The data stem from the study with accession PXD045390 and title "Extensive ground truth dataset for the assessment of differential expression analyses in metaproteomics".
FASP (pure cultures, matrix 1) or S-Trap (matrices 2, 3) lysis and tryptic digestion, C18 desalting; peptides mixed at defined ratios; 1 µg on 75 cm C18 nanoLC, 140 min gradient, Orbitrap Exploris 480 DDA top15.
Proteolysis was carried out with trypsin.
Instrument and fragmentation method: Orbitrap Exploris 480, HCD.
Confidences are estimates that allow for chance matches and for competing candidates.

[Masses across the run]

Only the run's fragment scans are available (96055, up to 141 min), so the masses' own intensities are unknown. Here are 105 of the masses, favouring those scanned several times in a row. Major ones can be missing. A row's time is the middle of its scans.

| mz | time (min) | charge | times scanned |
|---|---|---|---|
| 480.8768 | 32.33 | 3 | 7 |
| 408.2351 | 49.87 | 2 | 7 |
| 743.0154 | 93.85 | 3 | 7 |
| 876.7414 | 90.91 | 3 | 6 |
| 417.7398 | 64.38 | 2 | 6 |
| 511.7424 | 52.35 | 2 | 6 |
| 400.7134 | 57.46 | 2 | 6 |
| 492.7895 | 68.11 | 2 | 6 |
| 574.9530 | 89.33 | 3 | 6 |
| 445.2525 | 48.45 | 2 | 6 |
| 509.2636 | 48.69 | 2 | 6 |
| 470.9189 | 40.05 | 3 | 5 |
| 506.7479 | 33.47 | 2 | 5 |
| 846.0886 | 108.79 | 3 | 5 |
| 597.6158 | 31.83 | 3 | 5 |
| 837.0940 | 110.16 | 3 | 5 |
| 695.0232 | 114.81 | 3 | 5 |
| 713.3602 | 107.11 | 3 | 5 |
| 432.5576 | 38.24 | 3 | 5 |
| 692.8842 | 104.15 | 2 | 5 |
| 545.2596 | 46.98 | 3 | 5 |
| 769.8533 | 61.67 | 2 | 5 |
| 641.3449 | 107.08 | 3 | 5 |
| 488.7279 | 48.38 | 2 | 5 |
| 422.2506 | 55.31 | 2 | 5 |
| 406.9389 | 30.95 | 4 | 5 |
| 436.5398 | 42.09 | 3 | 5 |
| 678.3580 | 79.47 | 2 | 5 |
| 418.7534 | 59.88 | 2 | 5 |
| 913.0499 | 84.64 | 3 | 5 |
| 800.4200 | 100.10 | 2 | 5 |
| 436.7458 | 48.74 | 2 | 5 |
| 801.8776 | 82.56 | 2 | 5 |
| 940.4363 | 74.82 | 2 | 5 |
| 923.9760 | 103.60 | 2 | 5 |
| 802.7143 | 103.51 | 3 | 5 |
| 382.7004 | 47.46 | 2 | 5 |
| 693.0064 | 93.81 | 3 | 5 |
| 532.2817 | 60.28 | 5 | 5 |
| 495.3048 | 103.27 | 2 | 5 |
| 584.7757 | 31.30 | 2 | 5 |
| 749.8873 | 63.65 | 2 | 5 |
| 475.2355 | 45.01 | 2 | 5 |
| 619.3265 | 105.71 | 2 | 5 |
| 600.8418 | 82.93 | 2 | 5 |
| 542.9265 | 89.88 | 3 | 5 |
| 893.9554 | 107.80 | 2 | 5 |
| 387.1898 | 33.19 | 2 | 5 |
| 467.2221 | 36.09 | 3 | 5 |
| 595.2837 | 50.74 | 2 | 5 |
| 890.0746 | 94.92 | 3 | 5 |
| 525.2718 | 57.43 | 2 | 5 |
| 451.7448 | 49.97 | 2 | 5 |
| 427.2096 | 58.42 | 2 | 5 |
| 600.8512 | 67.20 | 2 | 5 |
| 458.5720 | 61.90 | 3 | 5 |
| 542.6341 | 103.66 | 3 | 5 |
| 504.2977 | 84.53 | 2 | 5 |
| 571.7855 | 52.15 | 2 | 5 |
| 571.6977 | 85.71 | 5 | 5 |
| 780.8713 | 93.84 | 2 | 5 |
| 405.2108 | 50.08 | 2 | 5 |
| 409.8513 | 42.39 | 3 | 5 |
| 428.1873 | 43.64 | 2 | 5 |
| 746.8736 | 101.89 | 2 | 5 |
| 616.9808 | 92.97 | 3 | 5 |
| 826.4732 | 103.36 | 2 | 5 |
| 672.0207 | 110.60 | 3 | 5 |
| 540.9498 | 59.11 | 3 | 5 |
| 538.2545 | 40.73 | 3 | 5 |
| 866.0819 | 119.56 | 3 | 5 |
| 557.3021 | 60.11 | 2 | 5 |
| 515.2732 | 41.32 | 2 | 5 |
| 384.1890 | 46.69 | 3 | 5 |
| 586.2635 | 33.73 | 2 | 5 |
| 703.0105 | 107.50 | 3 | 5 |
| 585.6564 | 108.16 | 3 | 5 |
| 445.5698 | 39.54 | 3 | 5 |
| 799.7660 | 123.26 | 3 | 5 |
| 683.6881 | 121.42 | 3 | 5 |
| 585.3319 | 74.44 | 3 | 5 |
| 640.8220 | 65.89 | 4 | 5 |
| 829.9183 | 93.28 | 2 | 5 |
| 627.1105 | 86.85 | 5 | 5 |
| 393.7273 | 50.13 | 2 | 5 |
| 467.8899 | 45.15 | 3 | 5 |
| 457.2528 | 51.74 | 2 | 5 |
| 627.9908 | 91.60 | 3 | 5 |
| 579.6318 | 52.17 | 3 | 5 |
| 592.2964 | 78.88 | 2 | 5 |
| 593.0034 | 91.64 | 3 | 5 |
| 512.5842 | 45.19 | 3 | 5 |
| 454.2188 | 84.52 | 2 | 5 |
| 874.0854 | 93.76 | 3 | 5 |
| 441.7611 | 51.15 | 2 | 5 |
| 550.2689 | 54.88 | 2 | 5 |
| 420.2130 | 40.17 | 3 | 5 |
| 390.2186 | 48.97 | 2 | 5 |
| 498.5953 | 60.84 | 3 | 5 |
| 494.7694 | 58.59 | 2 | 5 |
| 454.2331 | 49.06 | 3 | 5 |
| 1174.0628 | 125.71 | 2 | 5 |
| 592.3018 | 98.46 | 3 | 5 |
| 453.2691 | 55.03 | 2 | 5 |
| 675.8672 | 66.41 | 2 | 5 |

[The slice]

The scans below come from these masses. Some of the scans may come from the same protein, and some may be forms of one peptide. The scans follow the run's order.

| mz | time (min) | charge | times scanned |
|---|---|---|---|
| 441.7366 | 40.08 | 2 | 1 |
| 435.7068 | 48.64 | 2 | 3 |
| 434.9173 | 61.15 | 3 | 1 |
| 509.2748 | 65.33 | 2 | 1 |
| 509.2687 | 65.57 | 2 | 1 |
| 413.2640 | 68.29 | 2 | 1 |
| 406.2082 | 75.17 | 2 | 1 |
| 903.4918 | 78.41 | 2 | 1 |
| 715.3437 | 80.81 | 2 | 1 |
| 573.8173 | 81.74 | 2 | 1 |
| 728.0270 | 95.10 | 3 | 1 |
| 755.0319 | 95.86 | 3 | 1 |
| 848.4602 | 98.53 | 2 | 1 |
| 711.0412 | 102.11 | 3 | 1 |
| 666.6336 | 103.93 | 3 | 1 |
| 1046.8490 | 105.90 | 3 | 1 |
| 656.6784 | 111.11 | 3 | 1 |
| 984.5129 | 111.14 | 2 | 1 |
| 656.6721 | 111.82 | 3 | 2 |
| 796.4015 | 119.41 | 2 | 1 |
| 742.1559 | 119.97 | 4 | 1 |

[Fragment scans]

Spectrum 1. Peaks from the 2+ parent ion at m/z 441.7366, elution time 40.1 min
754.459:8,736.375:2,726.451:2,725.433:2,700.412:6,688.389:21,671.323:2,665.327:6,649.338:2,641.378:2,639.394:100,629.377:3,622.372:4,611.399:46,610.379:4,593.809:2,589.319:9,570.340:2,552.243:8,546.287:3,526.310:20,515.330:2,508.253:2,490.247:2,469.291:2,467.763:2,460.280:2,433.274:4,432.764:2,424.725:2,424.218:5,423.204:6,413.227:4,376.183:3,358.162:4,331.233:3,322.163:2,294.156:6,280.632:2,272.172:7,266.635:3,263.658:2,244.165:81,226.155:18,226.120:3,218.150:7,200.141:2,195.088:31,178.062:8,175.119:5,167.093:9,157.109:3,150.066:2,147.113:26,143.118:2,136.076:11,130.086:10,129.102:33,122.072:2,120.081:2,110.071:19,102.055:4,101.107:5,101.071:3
Identified fragments: 147.113 y1+ +K | 218.150 y2+ +A | 331.233 y3+ +I | 460.280 y4+ +E | 589.319 y5+ +E | 688.389 y6+ +V | 413.227 y7++ +H | 195.088 b2+ +GH | 294.156 b3+ +V | 423.204 b4+ +E | 552.243 b5+ +E | 665.327 b6+ +I | 129.102 y1-H2O+ | 130.086 y1-NH3+ | 200.141 y2-H2O+ | 167.093 a2+ | 358.162 internal VEE | 101.107 imm K | 102.055 imm E | 110.071 imm H
Candidate: GHVEEIAK
Estimated confidence: 0.99

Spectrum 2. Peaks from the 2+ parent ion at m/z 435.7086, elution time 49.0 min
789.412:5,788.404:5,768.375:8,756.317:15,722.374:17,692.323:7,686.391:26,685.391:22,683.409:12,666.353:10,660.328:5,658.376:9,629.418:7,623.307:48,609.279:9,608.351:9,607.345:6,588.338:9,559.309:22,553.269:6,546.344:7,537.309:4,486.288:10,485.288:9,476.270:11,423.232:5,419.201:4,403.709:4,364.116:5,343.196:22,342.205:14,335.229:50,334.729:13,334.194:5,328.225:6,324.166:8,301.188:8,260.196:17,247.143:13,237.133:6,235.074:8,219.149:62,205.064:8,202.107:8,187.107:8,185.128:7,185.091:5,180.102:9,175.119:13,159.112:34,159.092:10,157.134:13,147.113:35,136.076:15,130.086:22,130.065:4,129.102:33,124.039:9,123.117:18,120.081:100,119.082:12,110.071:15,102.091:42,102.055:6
Identified fragments: none
Candidate: unassigned

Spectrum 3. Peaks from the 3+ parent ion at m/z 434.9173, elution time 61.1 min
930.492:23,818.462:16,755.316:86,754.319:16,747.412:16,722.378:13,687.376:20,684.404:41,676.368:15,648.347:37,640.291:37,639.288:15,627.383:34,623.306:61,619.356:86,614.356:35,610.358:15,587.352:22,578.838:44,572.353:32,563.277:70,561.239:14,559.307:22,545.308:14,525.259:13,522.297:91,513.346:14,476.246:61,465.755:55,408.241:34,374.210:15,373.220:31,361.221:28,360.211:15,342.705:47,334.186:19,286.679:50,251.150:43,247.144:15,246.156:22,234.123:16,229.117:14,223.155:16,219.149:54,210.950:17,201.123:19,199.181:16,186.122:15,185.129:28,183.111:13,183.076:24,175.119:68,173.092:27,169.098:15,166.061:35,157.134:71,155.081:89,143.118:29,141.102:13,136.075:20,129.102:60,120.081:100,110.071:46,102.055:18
Identified fragments: 175.119 y1+ +R | 361.221 y3+ +SV | 476.246 y4+ +D | 563.277 y5+ +S | 676.368 y6+ +L | 513.346 b5+ | 627.383 b6+ +N | 610.358 b6-NH3+
Candidate: KLTGLNLSDSVR
Estimated confidence: 0.90

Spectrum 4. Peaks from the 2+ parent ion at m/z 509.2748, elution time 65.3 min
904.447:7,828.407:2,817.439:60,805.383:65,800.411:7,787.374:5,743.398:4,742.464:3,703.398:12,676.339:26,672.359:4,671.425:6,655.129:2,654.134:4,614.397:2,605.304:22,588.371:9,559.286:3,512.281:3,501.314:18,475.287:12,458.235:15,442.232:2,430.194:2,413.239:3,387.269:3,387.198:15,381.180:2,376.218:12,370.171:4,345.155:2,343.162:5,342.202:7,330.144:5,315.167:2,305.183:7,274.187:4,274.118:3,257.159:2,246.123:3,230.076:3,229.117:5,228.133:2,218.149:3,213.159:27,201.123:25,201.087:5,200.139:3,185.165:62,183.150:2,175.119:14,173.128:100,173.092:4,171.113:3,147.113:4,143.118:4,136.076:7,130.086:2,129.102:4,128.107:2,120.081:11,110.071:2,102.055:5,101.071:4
Identified fragments: 175.119 y1+ +R | 387.198 y3+ +PD | 458.235 y4+ +A | 605.304 y5+ +F | 676.339 y6+ +A | 805.383 y7+ +E | 904.447 y8+ +V | 213.159 b2+ +LV | 342.202 b3+ +E | 413.239 b4+ +A | 370.171 y3-NH3+ | 787.374 y7-H2O+ | 185.165 a2+ | 173.092 internal EA-CO | 201.087 internal EA | 229.117 internal VE | 102.055 imm E | 120.081 imm F
Candidate: LVEAFAPDR
Estimated confidence: 0.99
Apparently also in the isolation window: SINDLVASAK (2+, m/z 509.28): 147.113 y1+ | 201.123 b2+ | 218.149 y2+ | 305.183 y3+ | 315.167 b3+ | 376.218 y4+ | 430.194 b4+ | 475.287 y5+ | 588.371 y6+ | 703.398 y7+ | 800.411 b8+ | 817.439 y8+

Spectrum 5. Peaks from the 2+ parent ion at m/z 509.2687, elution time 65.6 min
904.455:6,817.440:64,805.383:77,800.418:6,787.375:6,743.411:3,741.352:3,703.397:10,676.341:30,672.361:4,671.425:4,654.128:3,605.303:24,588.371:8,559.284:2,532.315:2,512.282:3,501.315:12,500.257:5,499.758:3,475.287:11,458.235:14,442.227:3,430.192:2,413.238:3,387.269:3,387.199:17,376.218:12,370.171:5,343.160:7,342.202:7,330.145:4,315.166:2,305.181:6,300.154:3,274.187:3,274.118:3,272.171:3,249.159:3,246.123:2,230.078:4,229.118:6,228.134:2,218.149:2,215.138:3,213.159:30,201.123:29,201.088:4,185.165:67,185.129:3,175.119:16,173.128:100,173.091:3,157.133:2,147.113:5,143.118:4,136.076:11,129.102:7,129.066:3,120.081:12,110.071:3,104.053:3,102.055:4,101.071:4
The same precursor as scan 4 and at about the same time. Shared peaks include that scan's b4+, y1+, y3+, y4+, y5+, y6+, y7+ and y8+.
Identified fragments: 175.119 y1+ +R | 387.199 y3+ +PD | 458.235 y4+ +A | 605.303 y5+ +F | 676.341 y6+ +A | 805.383 y7+ +E | 904.455 y8+ +V | 213.159 b2+ +LV | 342.202 b3+ +E | 413.238 b4+ +A | 370.171 y3-NH3+ | 787.375 y7-H2O+ | 185.165 a2+ | 173.091 internal EA-CO | 201.088 internal EA | 229.118 internal VE | 300.154 internal VEA | 102.055 imm E | 120.081 imm F
Candidate: LVEAFAPDR
Estimated confidence: 0.90
Apparently also in the isolation window: SINDLVASAK (2+, m/z 509.28): 147.113 y1+ | 201.123 b2+ | 218.149 y2+ | 305.181 y3+ | 315.166 b3+ | 376.218 y4+ | 430.192 b4+ | 475.287 y5+ | 588.371 y6+ | 703.397 y7+ | 800.418 b8+ | 817.440 y8+

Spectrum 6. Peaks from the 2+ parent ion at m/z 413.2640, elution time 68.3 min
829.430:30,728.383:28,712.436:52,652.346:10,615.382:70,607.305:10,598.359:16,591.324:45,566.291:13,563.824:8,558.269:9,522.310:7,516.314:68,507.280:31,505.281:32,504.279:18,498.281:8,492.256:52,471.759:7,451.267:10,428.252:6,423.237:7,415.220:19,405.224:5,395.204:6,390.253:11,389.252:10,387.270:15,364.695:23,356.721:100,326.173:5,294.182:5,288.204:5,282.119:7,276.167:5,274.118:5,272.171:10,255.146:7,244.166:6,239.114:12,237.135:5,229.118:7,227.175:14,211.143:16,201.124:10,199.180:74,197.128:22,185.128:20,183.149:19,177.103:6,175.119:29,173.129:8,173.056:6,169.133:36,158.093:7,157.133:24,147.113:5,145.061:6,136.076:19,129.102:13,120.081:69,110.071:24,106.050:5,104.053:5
Identified fragments: 175.119 y1+ +R | 387.270 y3+ +IV | 516.314 y4+ +E | 615.382 y5+ +V | 712.436 y6+ +P | 356.721 y6++ | 211.143 b2+ +LP | 158.093 y1-NH3+ | 598.359 y5-NH3+ | 183.149 a2+ | 326.173 internal PVE
Candidate: LPVEIVR
Estimated confidence: 0.99
Apparently also in the isolation window: IIALTHVGYPR (3+, m/z 413.91): 227.175 b2+ | 272.171 y2+ | 492.256 y4+ | 591.324 y5+ | 728.383 y6+ | 829.430 y7+

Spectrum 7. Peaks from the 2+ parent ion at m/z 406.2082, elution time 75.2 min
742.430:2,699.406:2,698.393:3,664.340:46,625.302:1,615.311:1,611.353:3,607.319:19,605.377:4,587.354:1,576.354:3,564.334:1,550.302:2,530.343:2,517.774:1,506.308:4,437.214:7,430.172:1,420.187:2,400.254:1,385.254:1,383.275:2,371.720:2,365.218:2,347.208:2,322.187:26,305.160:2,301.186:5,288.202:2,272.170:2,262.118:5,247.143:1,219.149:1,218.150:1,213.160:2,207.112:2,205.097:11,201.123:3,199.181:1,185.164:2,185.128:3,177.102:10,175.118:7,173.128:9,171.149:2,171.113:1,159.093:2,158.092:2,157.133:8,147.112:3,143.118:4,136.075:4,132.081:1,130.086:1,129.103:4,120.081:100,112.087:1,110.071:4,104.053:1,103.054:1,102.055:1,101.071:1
Identified fragments: 175.118 y1+ +R | 322.187 y2+ +F | 437.214 y3+ +D | 550.302 y4+ +I | 607.319 y5+ +G | 664.340 y6+ +G | 205.097 b2+ +FG | 262.118 b3+ +G | 158.092 y1-NH3+ | 305.160 y2-NH3+ | 420.187 y3-NH3+ | 177.102 a2+ | 143.118 internal GI-CO | 171.113 internal GI | 112.087 imm R-NH3 | 120.081 imm F
Candidate: FGGIDFR
Estimated confidence: 0.99

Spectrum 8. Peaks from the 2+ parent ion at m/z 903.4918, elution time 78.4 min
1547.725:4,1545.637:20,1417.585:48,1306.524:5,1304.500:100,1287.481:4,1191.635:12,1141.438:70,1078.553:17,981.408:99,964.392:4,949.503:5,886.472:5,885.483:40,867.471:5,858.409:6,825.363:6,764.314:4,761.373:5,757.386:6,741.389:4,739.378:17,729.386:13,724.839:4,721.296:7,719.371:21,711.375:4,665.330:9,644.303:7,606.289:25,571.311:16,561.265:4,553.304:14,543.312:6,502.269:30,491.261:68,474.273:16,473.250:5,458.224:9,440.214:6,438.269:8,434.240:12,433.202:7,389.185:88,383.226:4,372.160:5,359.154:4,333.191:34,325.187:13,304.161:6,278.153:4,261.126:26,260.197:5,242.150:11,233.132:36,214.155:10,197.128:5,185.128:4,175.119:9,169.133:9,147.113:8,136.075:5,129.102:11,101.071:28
Identified fragments: none
Candidate: no confident match
Some peaks fit a peptide that may have been co-isolated: M[Oxidation]LQIYC[Carbamidomethyl]PYC[Carbamidomethyl]QEER (2+, m/z 903.39): 175.119 y1+ | 261.126 b2+ | 304.161 y2+ | 389.185 b3+ | 433.202 y3+ | 502.269 b4+ | 561.265 y4+ | 665.330 b5+ | 721.296 y5+ | 825.363 b6+ | 981.408 y7+ | 1141.438 y8+ | 1304.500 y9+ | 1417.585 y10+ | 1545.637 y11+

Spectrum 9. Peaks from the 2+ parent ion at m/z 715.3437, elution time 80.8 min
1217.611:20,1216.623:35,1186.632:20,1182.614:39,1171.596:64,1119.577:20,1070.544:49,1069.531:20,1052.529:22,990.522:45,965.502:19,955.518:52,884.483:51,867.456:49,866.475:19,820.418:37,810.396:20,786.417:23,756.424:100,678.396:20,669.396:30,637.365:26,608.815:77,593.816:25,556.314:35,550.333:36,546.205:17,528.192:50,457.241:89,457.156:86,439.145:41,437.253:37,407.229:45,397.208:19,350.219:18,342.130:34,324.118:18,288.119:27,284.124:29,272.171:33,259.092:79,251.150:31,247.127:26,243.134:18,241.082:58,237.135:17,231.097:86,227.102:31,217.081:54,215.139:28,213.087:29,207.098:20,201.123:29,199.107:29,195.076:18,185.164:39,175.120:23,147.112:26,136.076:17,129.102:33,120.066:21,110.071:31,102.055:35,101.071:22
Identified fragments: 120.066 y1+ +T | 207.098 y2+ +S | 457.241 y4+ +HL | 556.314 y5+ +V | 669.396 y6+ +L | 756.424 y7+ +S | 884.483 y8+ +Q | 955.518 y9+ +A | 1070.544 y10+ +D | 1171.596 y11+ +T | 259.092 b2+ +EE | 546.205 b5+ +TDA | 866.475 y8-H2O+ | 867.456 y8-NH3+ | 1052.529 y10-H2O+ | 241.082 b2-H2O+ | 342.130 b3-H2O+ | 457.156 b4-H2O+ | 528.192 b5-H2O+ | 102.055 a1+ | 231.097 a2+ | 201.123 internal SL | 217.081 internal TD | 237.135 internal VH | 251.150 internal HL | 288.119 internal TDA | 350.219 internal LVH | 437.253 internal SLVH | 101.071 imm Q | 110.071 imm H
Candidate: EETDAQSLVHLST
Estimated confidence: 0.99

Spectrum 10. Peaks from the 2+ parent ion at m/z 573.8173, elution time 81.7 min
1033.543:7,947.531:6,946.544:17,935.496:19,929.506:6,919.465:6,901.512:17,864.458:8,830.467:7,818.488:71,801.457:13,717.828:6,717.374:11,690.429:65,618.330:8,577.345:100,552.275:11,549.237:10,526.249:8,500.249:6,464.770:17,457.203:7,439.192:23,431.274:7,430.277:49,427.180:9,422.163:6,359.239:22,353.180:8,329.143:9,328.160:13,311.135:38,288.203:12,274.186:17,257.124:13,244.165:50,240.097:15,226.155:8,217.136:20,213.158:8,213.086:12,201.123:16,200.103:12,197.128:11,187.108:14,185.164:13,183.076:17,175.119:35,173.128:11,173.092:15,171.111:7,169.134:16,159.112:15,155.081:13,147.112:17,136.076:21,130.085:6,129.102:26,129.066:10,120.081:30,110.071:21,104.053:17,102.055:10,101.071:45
Identified fragments: 175.119 y1+ +R | 288.203 y2+ +I | 359.239 y3+ +A | 430.277 y4+ +A | 577.345 y5+ +F | 690.429 y6+ +L | 818.488 y7+ +Q | 946.544 y8+ +Q | 329.143 b3+ +EAQ | 457.203 b4+ +Q | 801.457 y7-NH3+ | 183.076 b2-H2O+ | 311.135 b3-H2O+ | 439.192 b4-H2O+ | 552.275 b5-H2O+ | 102.055 a1+ | 173.092 a2+ | 200.103 internal AQ | 257.124 internal QQ | 328.160 internal AQQ | 101.071 imm Q | 120.081 imm F
Candidate: EAQQLFAAIR
Estimated confidence: 0.99

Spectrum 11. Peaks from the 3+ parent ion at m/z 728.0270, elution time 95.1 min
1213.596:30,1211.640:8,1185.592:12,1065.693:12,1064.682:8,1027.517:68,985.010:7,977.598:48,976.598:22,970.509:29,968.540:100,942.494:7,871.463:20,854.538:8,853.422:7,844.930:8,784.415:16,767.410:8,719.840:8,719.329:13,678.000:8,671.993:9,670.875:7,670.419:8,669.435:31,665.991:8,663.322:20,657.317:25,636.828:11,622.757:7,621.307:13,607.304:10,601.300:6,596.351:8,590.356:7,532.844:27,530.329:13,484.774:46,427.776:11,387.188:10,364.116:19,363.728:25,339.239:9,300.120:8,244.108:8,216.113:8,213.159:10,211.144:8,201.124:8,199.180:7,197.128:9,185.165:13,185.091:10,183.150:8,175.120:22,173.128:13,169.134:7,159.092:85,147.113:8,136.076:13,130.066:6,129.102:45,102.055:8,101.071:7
Identified fragments: none
Candidate: no peptide assigned

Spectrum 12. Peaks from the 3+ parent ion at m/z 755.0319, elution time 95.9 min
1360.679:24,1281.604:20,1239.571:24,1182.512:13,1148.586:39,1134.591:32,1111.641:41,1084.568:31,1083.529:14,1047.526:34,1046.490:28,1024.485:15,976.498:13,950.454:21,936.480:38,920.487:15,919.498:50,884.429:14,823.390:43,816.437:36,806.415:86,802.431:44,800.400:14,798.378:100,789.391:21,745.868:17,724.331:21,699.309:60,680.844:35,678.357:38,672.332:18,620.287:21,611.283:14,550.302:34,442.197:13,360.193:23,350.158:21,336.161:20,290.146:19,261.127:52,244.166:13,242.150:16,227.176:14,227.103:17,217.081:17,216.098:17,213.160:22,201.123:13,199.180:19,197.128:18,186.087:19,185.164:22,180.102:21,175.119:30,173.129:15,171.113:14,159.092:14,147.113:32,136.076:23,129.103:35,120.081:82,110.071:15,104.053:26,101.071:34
Identified fragments: 147.113 y1+ +K | 802.431 y8+ | 1046.490 y10+ +DE | 724.331 b7+ | 823.390 b8+ +V | 936.480 b9+ +I | 1083.529 b10+ +F | 129.103 y1-H2O+ | 244.166 a3+ | 242.150 internal AIG | 104.053 imm M | 110.071 imm H | 120.081 imm F
Candidate: ALSHDAEVIFMDEPTSAIGEK at M+3
Estimated confidence: 0.90

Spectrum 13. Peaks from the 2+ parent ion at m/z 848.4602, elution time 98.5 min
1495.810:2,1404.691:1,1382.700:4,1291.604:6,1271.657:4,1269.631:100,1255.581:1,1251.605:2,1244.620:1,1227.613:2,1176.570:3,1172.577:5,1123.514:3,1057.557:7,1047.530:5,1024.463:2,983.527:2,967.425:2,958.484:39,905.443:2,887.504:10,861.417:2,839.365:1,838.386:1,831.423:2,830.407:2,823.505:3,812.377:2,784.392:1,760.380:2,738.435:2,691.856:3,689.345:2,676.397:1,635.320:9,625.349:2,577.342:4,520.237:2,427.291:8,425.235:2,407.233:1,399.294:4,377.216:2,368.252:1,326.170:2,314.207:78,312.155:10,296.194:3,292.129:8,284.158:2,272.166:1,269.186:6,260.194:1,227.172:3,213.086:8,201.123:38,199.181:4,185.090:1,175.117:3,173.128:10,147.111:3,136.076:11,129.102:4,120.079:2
Identified fragments: 147.111 y1+ +K | 689.345 y6+ | 760.380 y7+ +A | 861.417 y8+ +T | 958.484 y9+ +P | 1057.557 y10+ +V | 1172.577 y11+ +D | 1269.631 y12+ +P | 635.320 y12++ | 1382.700 y13+ +L | 691.856 y13++ | 1495.810 y14+ +L | 201.123 b2+ +SI | 314.207 b3+ +L | 427.291 b4+ +L | 738.435 b7+ +PDV | 129.102 y1-H2O+ | 1251.605 y12-H2O+ | 296.194 b3-H2O+ | 173.128 a2+ | 399.294 a4+ | 185.090 internal PD-CO | 213.086 internal PD | 312.155 internal PDV | 326.170 internal LPD
Candidate: SILLPDVPTAQEEGVK
Estimated confidence: 0.50
Other contenders: SLLLPDVPTAQEEGVK (prob. 0.50)

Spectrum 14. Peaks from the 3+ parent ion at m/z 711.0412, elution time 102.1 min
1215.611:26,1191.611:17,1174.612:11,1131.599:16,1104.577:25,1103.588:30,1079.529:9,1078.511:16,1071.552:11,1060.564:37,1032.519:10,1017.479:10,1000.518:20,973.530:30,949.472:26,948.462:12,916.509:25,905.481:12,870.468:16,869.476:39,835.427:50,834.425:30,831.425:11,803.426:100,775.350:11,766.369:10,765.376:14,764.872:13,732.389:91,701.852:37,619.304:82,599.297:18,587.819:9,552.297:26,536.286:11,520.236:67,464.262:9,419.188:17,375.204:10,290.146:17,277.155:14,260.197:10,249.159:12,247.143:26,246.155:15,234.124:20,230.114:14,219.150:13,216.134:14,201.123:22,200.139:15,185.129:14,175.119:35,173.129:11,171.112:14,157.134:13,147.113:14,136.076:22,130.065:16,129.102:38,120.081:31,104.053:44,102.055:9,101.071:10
Identified fragments: 175.119 y1+ +R | 290.146 y2+ +D | 419.188 y3+ +E | 520.236 y4+ +T | 619.304 y5+ +V | 732.389 y6+ +L | 803.426 y7+ +A | 916.509 y8+ +L | 973.530 y9+ +G | 1060.564 y10+ +S | 1131.599 y11+ +A | 201.123 b2+ +IS | 869.476 b9+ | 1000.518 b10+ +M | 1071.552 b11+ +A | 1215.611 b13+ +SG | 249.159 b5-H2O++ | 599.297 b13-H2O++ | 173.129 a2+ | 157.134 internal LA-CO | 171.112 internal GL | 185.129 internal LA | 216.134 internal SK | 102.055 imm E | 104.053 imm M
Candidate: ISVSKPADAMASGLALVTEDR
Estimated confidence: 0.99

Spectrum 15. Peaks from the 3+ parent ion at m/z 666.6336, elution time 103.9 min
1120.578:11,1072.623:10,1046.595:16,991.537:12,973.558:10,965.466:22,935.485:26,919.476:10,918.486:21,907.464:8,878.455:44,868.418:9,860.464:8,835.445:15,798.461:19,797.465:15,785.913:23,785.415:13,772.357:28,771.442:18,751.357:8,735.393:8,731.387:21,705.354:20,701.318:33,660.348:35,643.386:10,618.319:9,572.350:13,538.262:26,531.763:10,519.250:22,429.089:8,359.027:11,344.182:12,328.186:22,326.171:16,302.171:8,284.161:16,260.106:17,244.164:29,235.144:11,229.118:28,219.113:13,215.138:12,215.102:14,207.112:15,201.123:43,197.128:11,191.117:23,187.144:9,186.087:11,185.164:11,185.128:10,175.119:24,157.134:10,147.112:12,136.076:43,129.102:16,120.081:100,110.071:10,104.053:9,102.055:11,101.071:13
Identified fragments: none
Candidate: unidentified

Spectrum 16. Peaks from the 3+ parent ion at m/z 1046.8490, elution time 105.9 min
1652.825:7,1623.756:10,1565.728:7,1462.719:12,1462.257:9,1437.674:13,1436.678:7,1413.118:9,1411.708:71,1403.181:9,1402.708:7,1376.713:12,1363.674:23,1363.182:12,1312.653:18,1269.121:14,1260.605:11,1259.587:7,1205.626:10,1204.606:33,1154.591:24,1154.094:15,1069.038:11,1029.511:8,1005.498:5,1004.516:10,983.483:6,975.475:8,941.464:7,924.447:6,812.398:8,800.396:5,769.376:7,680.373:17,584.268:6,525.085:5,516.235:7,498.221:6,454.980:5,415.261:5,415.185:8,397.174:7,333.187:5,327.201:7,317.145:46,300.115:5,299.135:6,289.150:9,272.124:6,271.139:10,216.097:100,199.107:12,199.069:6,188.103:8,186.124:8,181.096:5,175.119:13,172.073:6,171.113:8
Identified fragments: 175.119 y1+ +R | 333.187 y3+ +SA | 680.373 y6+ +ISF | 924.447 y8+ +ED | 1376.713 y12+ | 1623.756 y14+ +SC[Carbamidomethyl] | 812.398 y14++ | 1004.516 y18++ | 1069.038 y19++ +E | 1154.094 y21++ +GL | 1204.606 y22++ +T | 1269.121 y23++ +E | 1312.653 y24++ +S | 1363.182 y25++ +T | 1411.708 y26++ +P | 941.464 y26+++ | 216.097 b2+ +TN | 317.145 b3+ +T | 1260.605 y23-NH3++ | 1402.708 y26-H2O++ | 1403.181 y26-NH3++ | 199.069 b2-NH3+ | 299.135 b3-H2O+ | 300.115 b3-NH3+ | 397.174 b4-NH3+ | 498.221 b5-NH3+ | 584.268 b6-H2O+ | 188.103 a2+ | 289.150 a3+ | 171.113 internal GL | 181.096 internal TP-H2O | 199.107 internal TP | 415.185 internal PTSE | 1154.591 y21++ isotope | 1363.674 y25++ isotope
Candidate: TNTPTSETGLEVTALSC[Carbamidomethyl]PNKIEDISFSAR
Estimated confidence: 0.99

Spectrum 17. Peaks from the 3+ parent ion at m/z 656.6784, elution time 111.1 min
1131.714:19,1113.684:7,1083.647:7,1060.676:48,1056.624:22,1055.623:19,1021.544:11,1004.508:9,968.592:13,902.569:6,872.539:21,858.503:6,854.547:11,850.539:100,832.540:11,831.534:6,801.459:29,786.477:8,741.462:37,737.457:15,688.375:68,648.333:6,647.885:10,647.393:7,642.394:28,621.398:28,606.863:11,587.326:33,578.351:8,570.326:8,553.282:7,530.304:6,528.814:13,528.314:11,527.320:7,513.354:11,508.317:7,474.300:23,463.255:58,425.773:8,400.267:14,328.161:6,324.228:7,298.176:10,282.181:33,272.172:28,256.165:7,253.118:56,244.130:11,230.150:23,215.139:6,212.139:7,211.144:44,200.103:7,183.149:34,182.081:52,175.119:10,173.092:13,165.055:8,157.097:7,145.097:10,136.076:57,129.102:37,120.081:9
Identified fragments: 175.119 y1+ +R | 530.304 y4+ +QNI | 587.326 y5+ +G | 688.375 y6+ +T | 801.459 y7+ +I | 1021.544 y9+ +GY | 173.092 b2+ +TA | 244.130 b3+ +A | 1004.508 b11+ | 145.097 a2+ | 120.081 imm F | 136.076 imm Y
Candidate: TAAFLLSDGAGYITGQNIR
Estimated confidence: 0.99

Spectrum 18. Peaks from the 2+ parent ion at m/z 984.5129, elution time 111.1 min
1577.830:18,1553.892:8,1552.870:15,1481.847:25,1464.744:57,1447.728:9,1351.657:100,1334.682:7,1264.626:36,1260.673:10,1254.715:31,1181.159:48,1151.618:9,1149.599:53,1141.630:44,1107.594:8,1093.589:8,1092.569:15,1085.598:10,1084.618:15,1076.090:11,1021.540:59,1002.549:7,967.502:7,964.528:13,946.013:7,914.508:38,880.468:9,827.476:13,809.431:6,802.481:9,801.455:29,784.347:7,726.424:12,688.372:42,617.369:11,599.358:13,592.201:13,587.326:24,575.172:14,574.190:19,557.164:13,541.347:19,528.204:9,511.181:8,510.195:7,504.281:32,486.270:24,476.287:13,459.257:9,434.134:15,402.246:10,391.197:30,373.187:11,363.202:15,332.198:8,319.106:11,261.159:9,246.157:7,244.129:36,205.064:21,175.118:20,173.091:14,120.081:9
Same neutral mass as scan 17, at another charge and at about the same time. Shared peaks include that scan's b2+, b3+, y1+, y5+, y6+, y7+ and y9+.
Identified fragments: 175.118 y1+ +R | 402.246 y3+ +NI | 587.326 y5+ +GQ | 688.372 y6+ +T | 801.455 y7+ +I | 1021.540 y9+ +GY | 1092.569 y10+ +A | 1149.599 y11+ +G | 1264.626 y12+ +D | 1351.657 y13+ +S | 1464.744 y14+ +L | 1577.830 y15+ +L | 173.091 b2+ +TA | 244.129 b3+ +A | 391.197 b4+ +F | 504.281 b5+ +L | 617.369 b6+ +L | 373.187 b4-H2O+ | 486.270 b5-H2O+ | 599.358 b6-H2O+ | 363.202 a4+ | 476.287 a5+ | 261.159 internal FL | 332.198 internal AFL | 120.081 imm F
Candidate: TAAFLLSDGAGYITGQNIR
Estimated confidence: 0.99
Apparently also in the isolation window: M[Oxidation]GNDGTPIFLSNHAGGILGGISTGQPVVAR (3+, m/z 984.84): 205.064 b2+ | 246.157 y2+ | 319.106 b3+ | 434.134 b4+ | 541.347 y5+ | 592.201 b6+ | 726.424 y7+ | 827.476 y8+ | 914.508 y9+ | 1141.630 y12+ | 1254.715 y13+ | 1481.847 y16+ | 1552.870 y17+

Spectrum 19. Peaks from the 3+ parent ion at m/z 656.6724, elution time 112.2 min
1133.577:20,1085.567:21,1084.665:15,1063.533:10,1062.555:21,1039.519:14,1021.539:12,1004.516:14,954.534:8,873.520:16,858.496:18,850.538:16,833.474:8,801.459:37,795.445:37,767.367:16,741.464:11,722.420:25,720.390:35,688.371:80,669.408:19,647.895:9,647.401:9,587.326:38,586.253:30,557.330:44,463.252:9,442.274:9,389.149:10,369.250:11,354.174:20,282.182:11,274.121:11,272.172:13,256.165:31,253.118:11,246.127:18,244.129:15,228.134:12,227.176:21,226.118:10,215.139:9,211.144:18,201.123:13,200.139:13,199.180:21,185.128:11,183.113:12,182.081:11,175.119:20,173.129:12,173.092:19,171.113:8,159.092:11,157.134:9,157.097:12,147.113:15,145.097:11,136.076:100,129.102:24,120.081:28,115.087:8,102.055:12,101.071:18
Same neutral mass as scan 18, in a different charge state. Recurring here: that scan's b2+, b3+, y1+, y5+, y6+, y7+ and y9+.
Identified fragments: 175.119 y1+ +R | 587.326 y5+ | 688.371 y6+ +T | 801.459 y7+ +I | 1021.539 y9+ +GY | 173.092 b2+ +TA | 244.129 b3+ +A | 1004.516 b11+ | 226.118 b3-H2O+ | 145.097 a2+ | 101.071 imm Q | 120.081 imm F | 136.076 imm Y
Candidate: TAAFLLSDGAGYITGQNIR
Estimated confidence: 0.90

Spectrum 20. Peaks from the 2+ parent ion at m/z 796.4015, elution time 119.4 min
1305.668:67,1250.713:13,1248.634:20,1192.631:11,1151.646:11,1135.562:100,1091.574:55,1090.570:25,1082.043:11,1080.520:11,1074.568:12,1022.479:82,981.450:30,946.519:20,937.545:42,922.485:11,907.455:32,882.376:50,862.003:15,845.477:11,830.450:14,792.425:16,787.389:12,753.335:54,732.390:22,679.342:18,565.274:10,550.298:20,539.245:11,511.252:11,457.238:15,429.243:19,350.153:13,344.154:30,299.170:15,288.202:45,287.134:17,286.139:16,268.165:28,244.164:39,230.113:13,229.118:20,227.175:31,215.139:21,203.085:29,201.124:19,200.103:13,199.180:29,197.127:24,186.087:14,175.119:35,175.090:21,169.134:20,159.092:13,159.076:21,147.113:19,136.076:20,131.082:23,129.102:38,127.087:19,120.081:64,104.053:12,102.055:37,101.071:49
Identified fragments: 175.119 y1+ +R | 288.202 y2+ +I | 550.298 y4+ +FD | 679.342 y5+ +E | 792.425 y6+ +L | 907.455 y7+ +D | 1022.479 y8+ +D | 1135.562 y9+ +L | 1248.634 y10+ +L | 1305.668 y11+ +G | 159.076 b2+ +SA | 287.134 b3+ +Q | 344.154 b4+ +G | 457.238 b5+ +L | 131.082 a2+ | 429.243 a5+ | 787.389 p-H2O++ | 299.170 internal QGL | 101.071 imm Q | 102.055 imm E | 120.081 imm F
Candidate: SAQGLLDDLEFDIR
Estimated confidence: 0.99

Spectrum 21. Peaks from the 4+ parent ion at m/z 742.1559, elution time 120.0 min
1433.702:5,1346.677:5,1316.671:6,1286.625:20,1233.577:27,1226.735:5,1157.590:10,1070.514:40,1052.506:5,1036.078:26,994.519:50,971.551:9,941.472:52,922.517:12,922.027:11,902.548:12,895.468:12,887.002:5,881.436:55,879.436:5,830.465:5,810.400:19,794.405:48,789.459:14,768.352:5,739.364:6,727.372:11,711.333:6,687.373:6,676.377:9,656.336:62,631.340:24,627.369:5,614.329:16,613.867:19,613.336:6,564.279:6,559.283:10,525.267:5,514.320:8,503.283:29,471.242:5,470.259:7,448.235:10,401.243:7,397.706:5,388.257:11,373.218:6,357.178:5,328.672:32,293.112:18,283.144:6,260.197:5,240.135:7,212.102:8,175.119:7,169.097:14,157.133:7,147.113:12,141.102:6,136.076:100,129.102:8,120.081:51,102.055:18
Identified fragments: 175.119 y1+ +R | 373.218 y3+ +PT | 559.283 y5+ +GE | 656.336 y6+ +P | 328.672 y6++ | 727.372 y7+ +A | 895.468 y9+ +PA | 448.235 y9++ | 627.369 b6+ | 922.027 b18++ | 971.551 b19++ +V | 1036.078 b20++ +E | 157.133 a2+ | 102.055 imm E
Candidate: AITDLLKPELDAGLHALAVEPAAPGEPTR
Estimated confidence: 0.90
Apparently also in the isolation window: IGIADPDGAALYEFYQNGALK (3+, m/z 742.71): 147.113 y1+ | 260.197 y2+ | 388.257 y4+ | 470.259 b5+ | 739.364 b8+ | 810.400 b9+ | 881.436 b10+ | 994.519 b11+ | 1157.590 b12+ | 1286.625 b13+ | 1433.702 b14+

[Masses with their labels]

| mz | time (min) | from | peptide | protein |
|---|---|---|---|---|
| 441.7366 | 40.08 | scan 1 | GHVEEIAK | Dehydrogenase (Q1MM31) |
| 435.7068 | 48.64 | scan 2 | unknown | - |
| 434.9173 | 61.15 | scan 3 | KLTGLNLSDSVR | ATP-binding component of ABC transporter (Q1MIH0) |
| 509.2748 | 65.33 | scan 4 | LVEAFAPDR | BolA/IbaG family iron-sulfur metabolism protein (A0A4Q9AUZ6) |
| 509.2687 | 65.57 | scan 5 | LVEAFAPDR | BolA/IbaG family iron-sulfur metabolism protein (A0A4Q9AUZ6) |
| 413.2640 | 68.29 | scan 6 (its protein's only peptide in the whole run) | LPVEIVR | Uncharacterized protein (Q1MJG7) (rests on one peptide) |
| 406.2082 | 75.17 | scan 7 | FGGIDFR | ATP-binding component of ABC transporter (Q1MIH0) |
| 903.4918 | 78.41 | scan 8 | unknown | - |
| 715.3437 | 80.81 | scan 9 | EETDAQSLVHLST | ATP-binding component of ABC transporter (Q1MIH0) |
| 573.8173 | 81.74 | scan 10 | EAQQLFAAIR | ATP-binding component of ABC transporter (Q1MIH0) |
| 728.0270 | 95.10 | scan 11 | unknown | - |
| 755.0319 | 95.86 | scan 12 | ALSHDAEVIFMDEPTSAIGEK at M+3 | ATP-binding component of ABC transporter (Q1MIH0) |
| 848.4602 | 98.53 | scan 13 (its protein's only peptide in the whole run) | SILLPDVPTAQEEGVK (I or L uncertain) | Tripartite tricarboxylate transporter substrate binding protein (Q1M4I2) (rests on one peptide) |
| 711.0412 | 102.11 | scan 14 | ISVSKPADAMASGLALVTEDR | ATP-binding component of ABC transporter (Q1MIH0) |
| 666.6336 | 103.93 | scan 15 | unknown | - |
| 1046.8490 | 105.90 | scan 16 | TNTPTSETGLEVTALSC[Carbamidomethyl]PNKIEDISFSAR | ATP-binding component of ABC transporter (Q1MIH0) |
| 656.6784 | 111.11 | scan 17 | TAAFLLSDGAGYITGQNIR | Dehydrogenase (Q1MM31) |
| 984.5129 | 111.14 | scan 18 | TAAFLLSDGAGYITGQNIR | Dehydrogenase (Q1MM31) |
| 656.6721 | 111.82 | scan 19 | TAAFLLSDGAGYITGQNIR | Dehydrogenase (Q1MM31) |
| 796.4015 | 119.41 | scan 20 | SAQGLLDDLEFDIR | ATP-binding component of ABC transporter (Q1MIH0) |
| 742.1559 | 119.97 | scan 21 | AITDLLKPELDAGLHALAVEPAAPGEPTR | BolA/IbaG family iron-sulfur metabolism protein (A0A4Q9AUZ6) |

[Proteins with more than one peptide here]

- Scans 1, 17, 18 and 19: 2 peptides of Dehydrogenase (RL0478, Q1MM31, Rhizobium johnstonii). These scans cover residues 201-227 of its 236 residues.
- Scans 3, 7, 9, 10, 12, 14, 16 and 20: 8 peptides of ATP-binding component of ABC transporter (RL1745, Q1MIH0, Rhizobium johnstonii). These scans cover residues 110-116, 121-134, 155-185, 249-277, 317-349 and 480-492 of its 492 residues.
- Scans 4, 5 and 21: 2 peptides of BolA/IbaG family iron-sulfur metabolism protein (GR257_26155, A0A4Q9AUZ6, Rhizobium leguminosarum). These scans cover residues 11-19 and 64-92 of its 93 residues.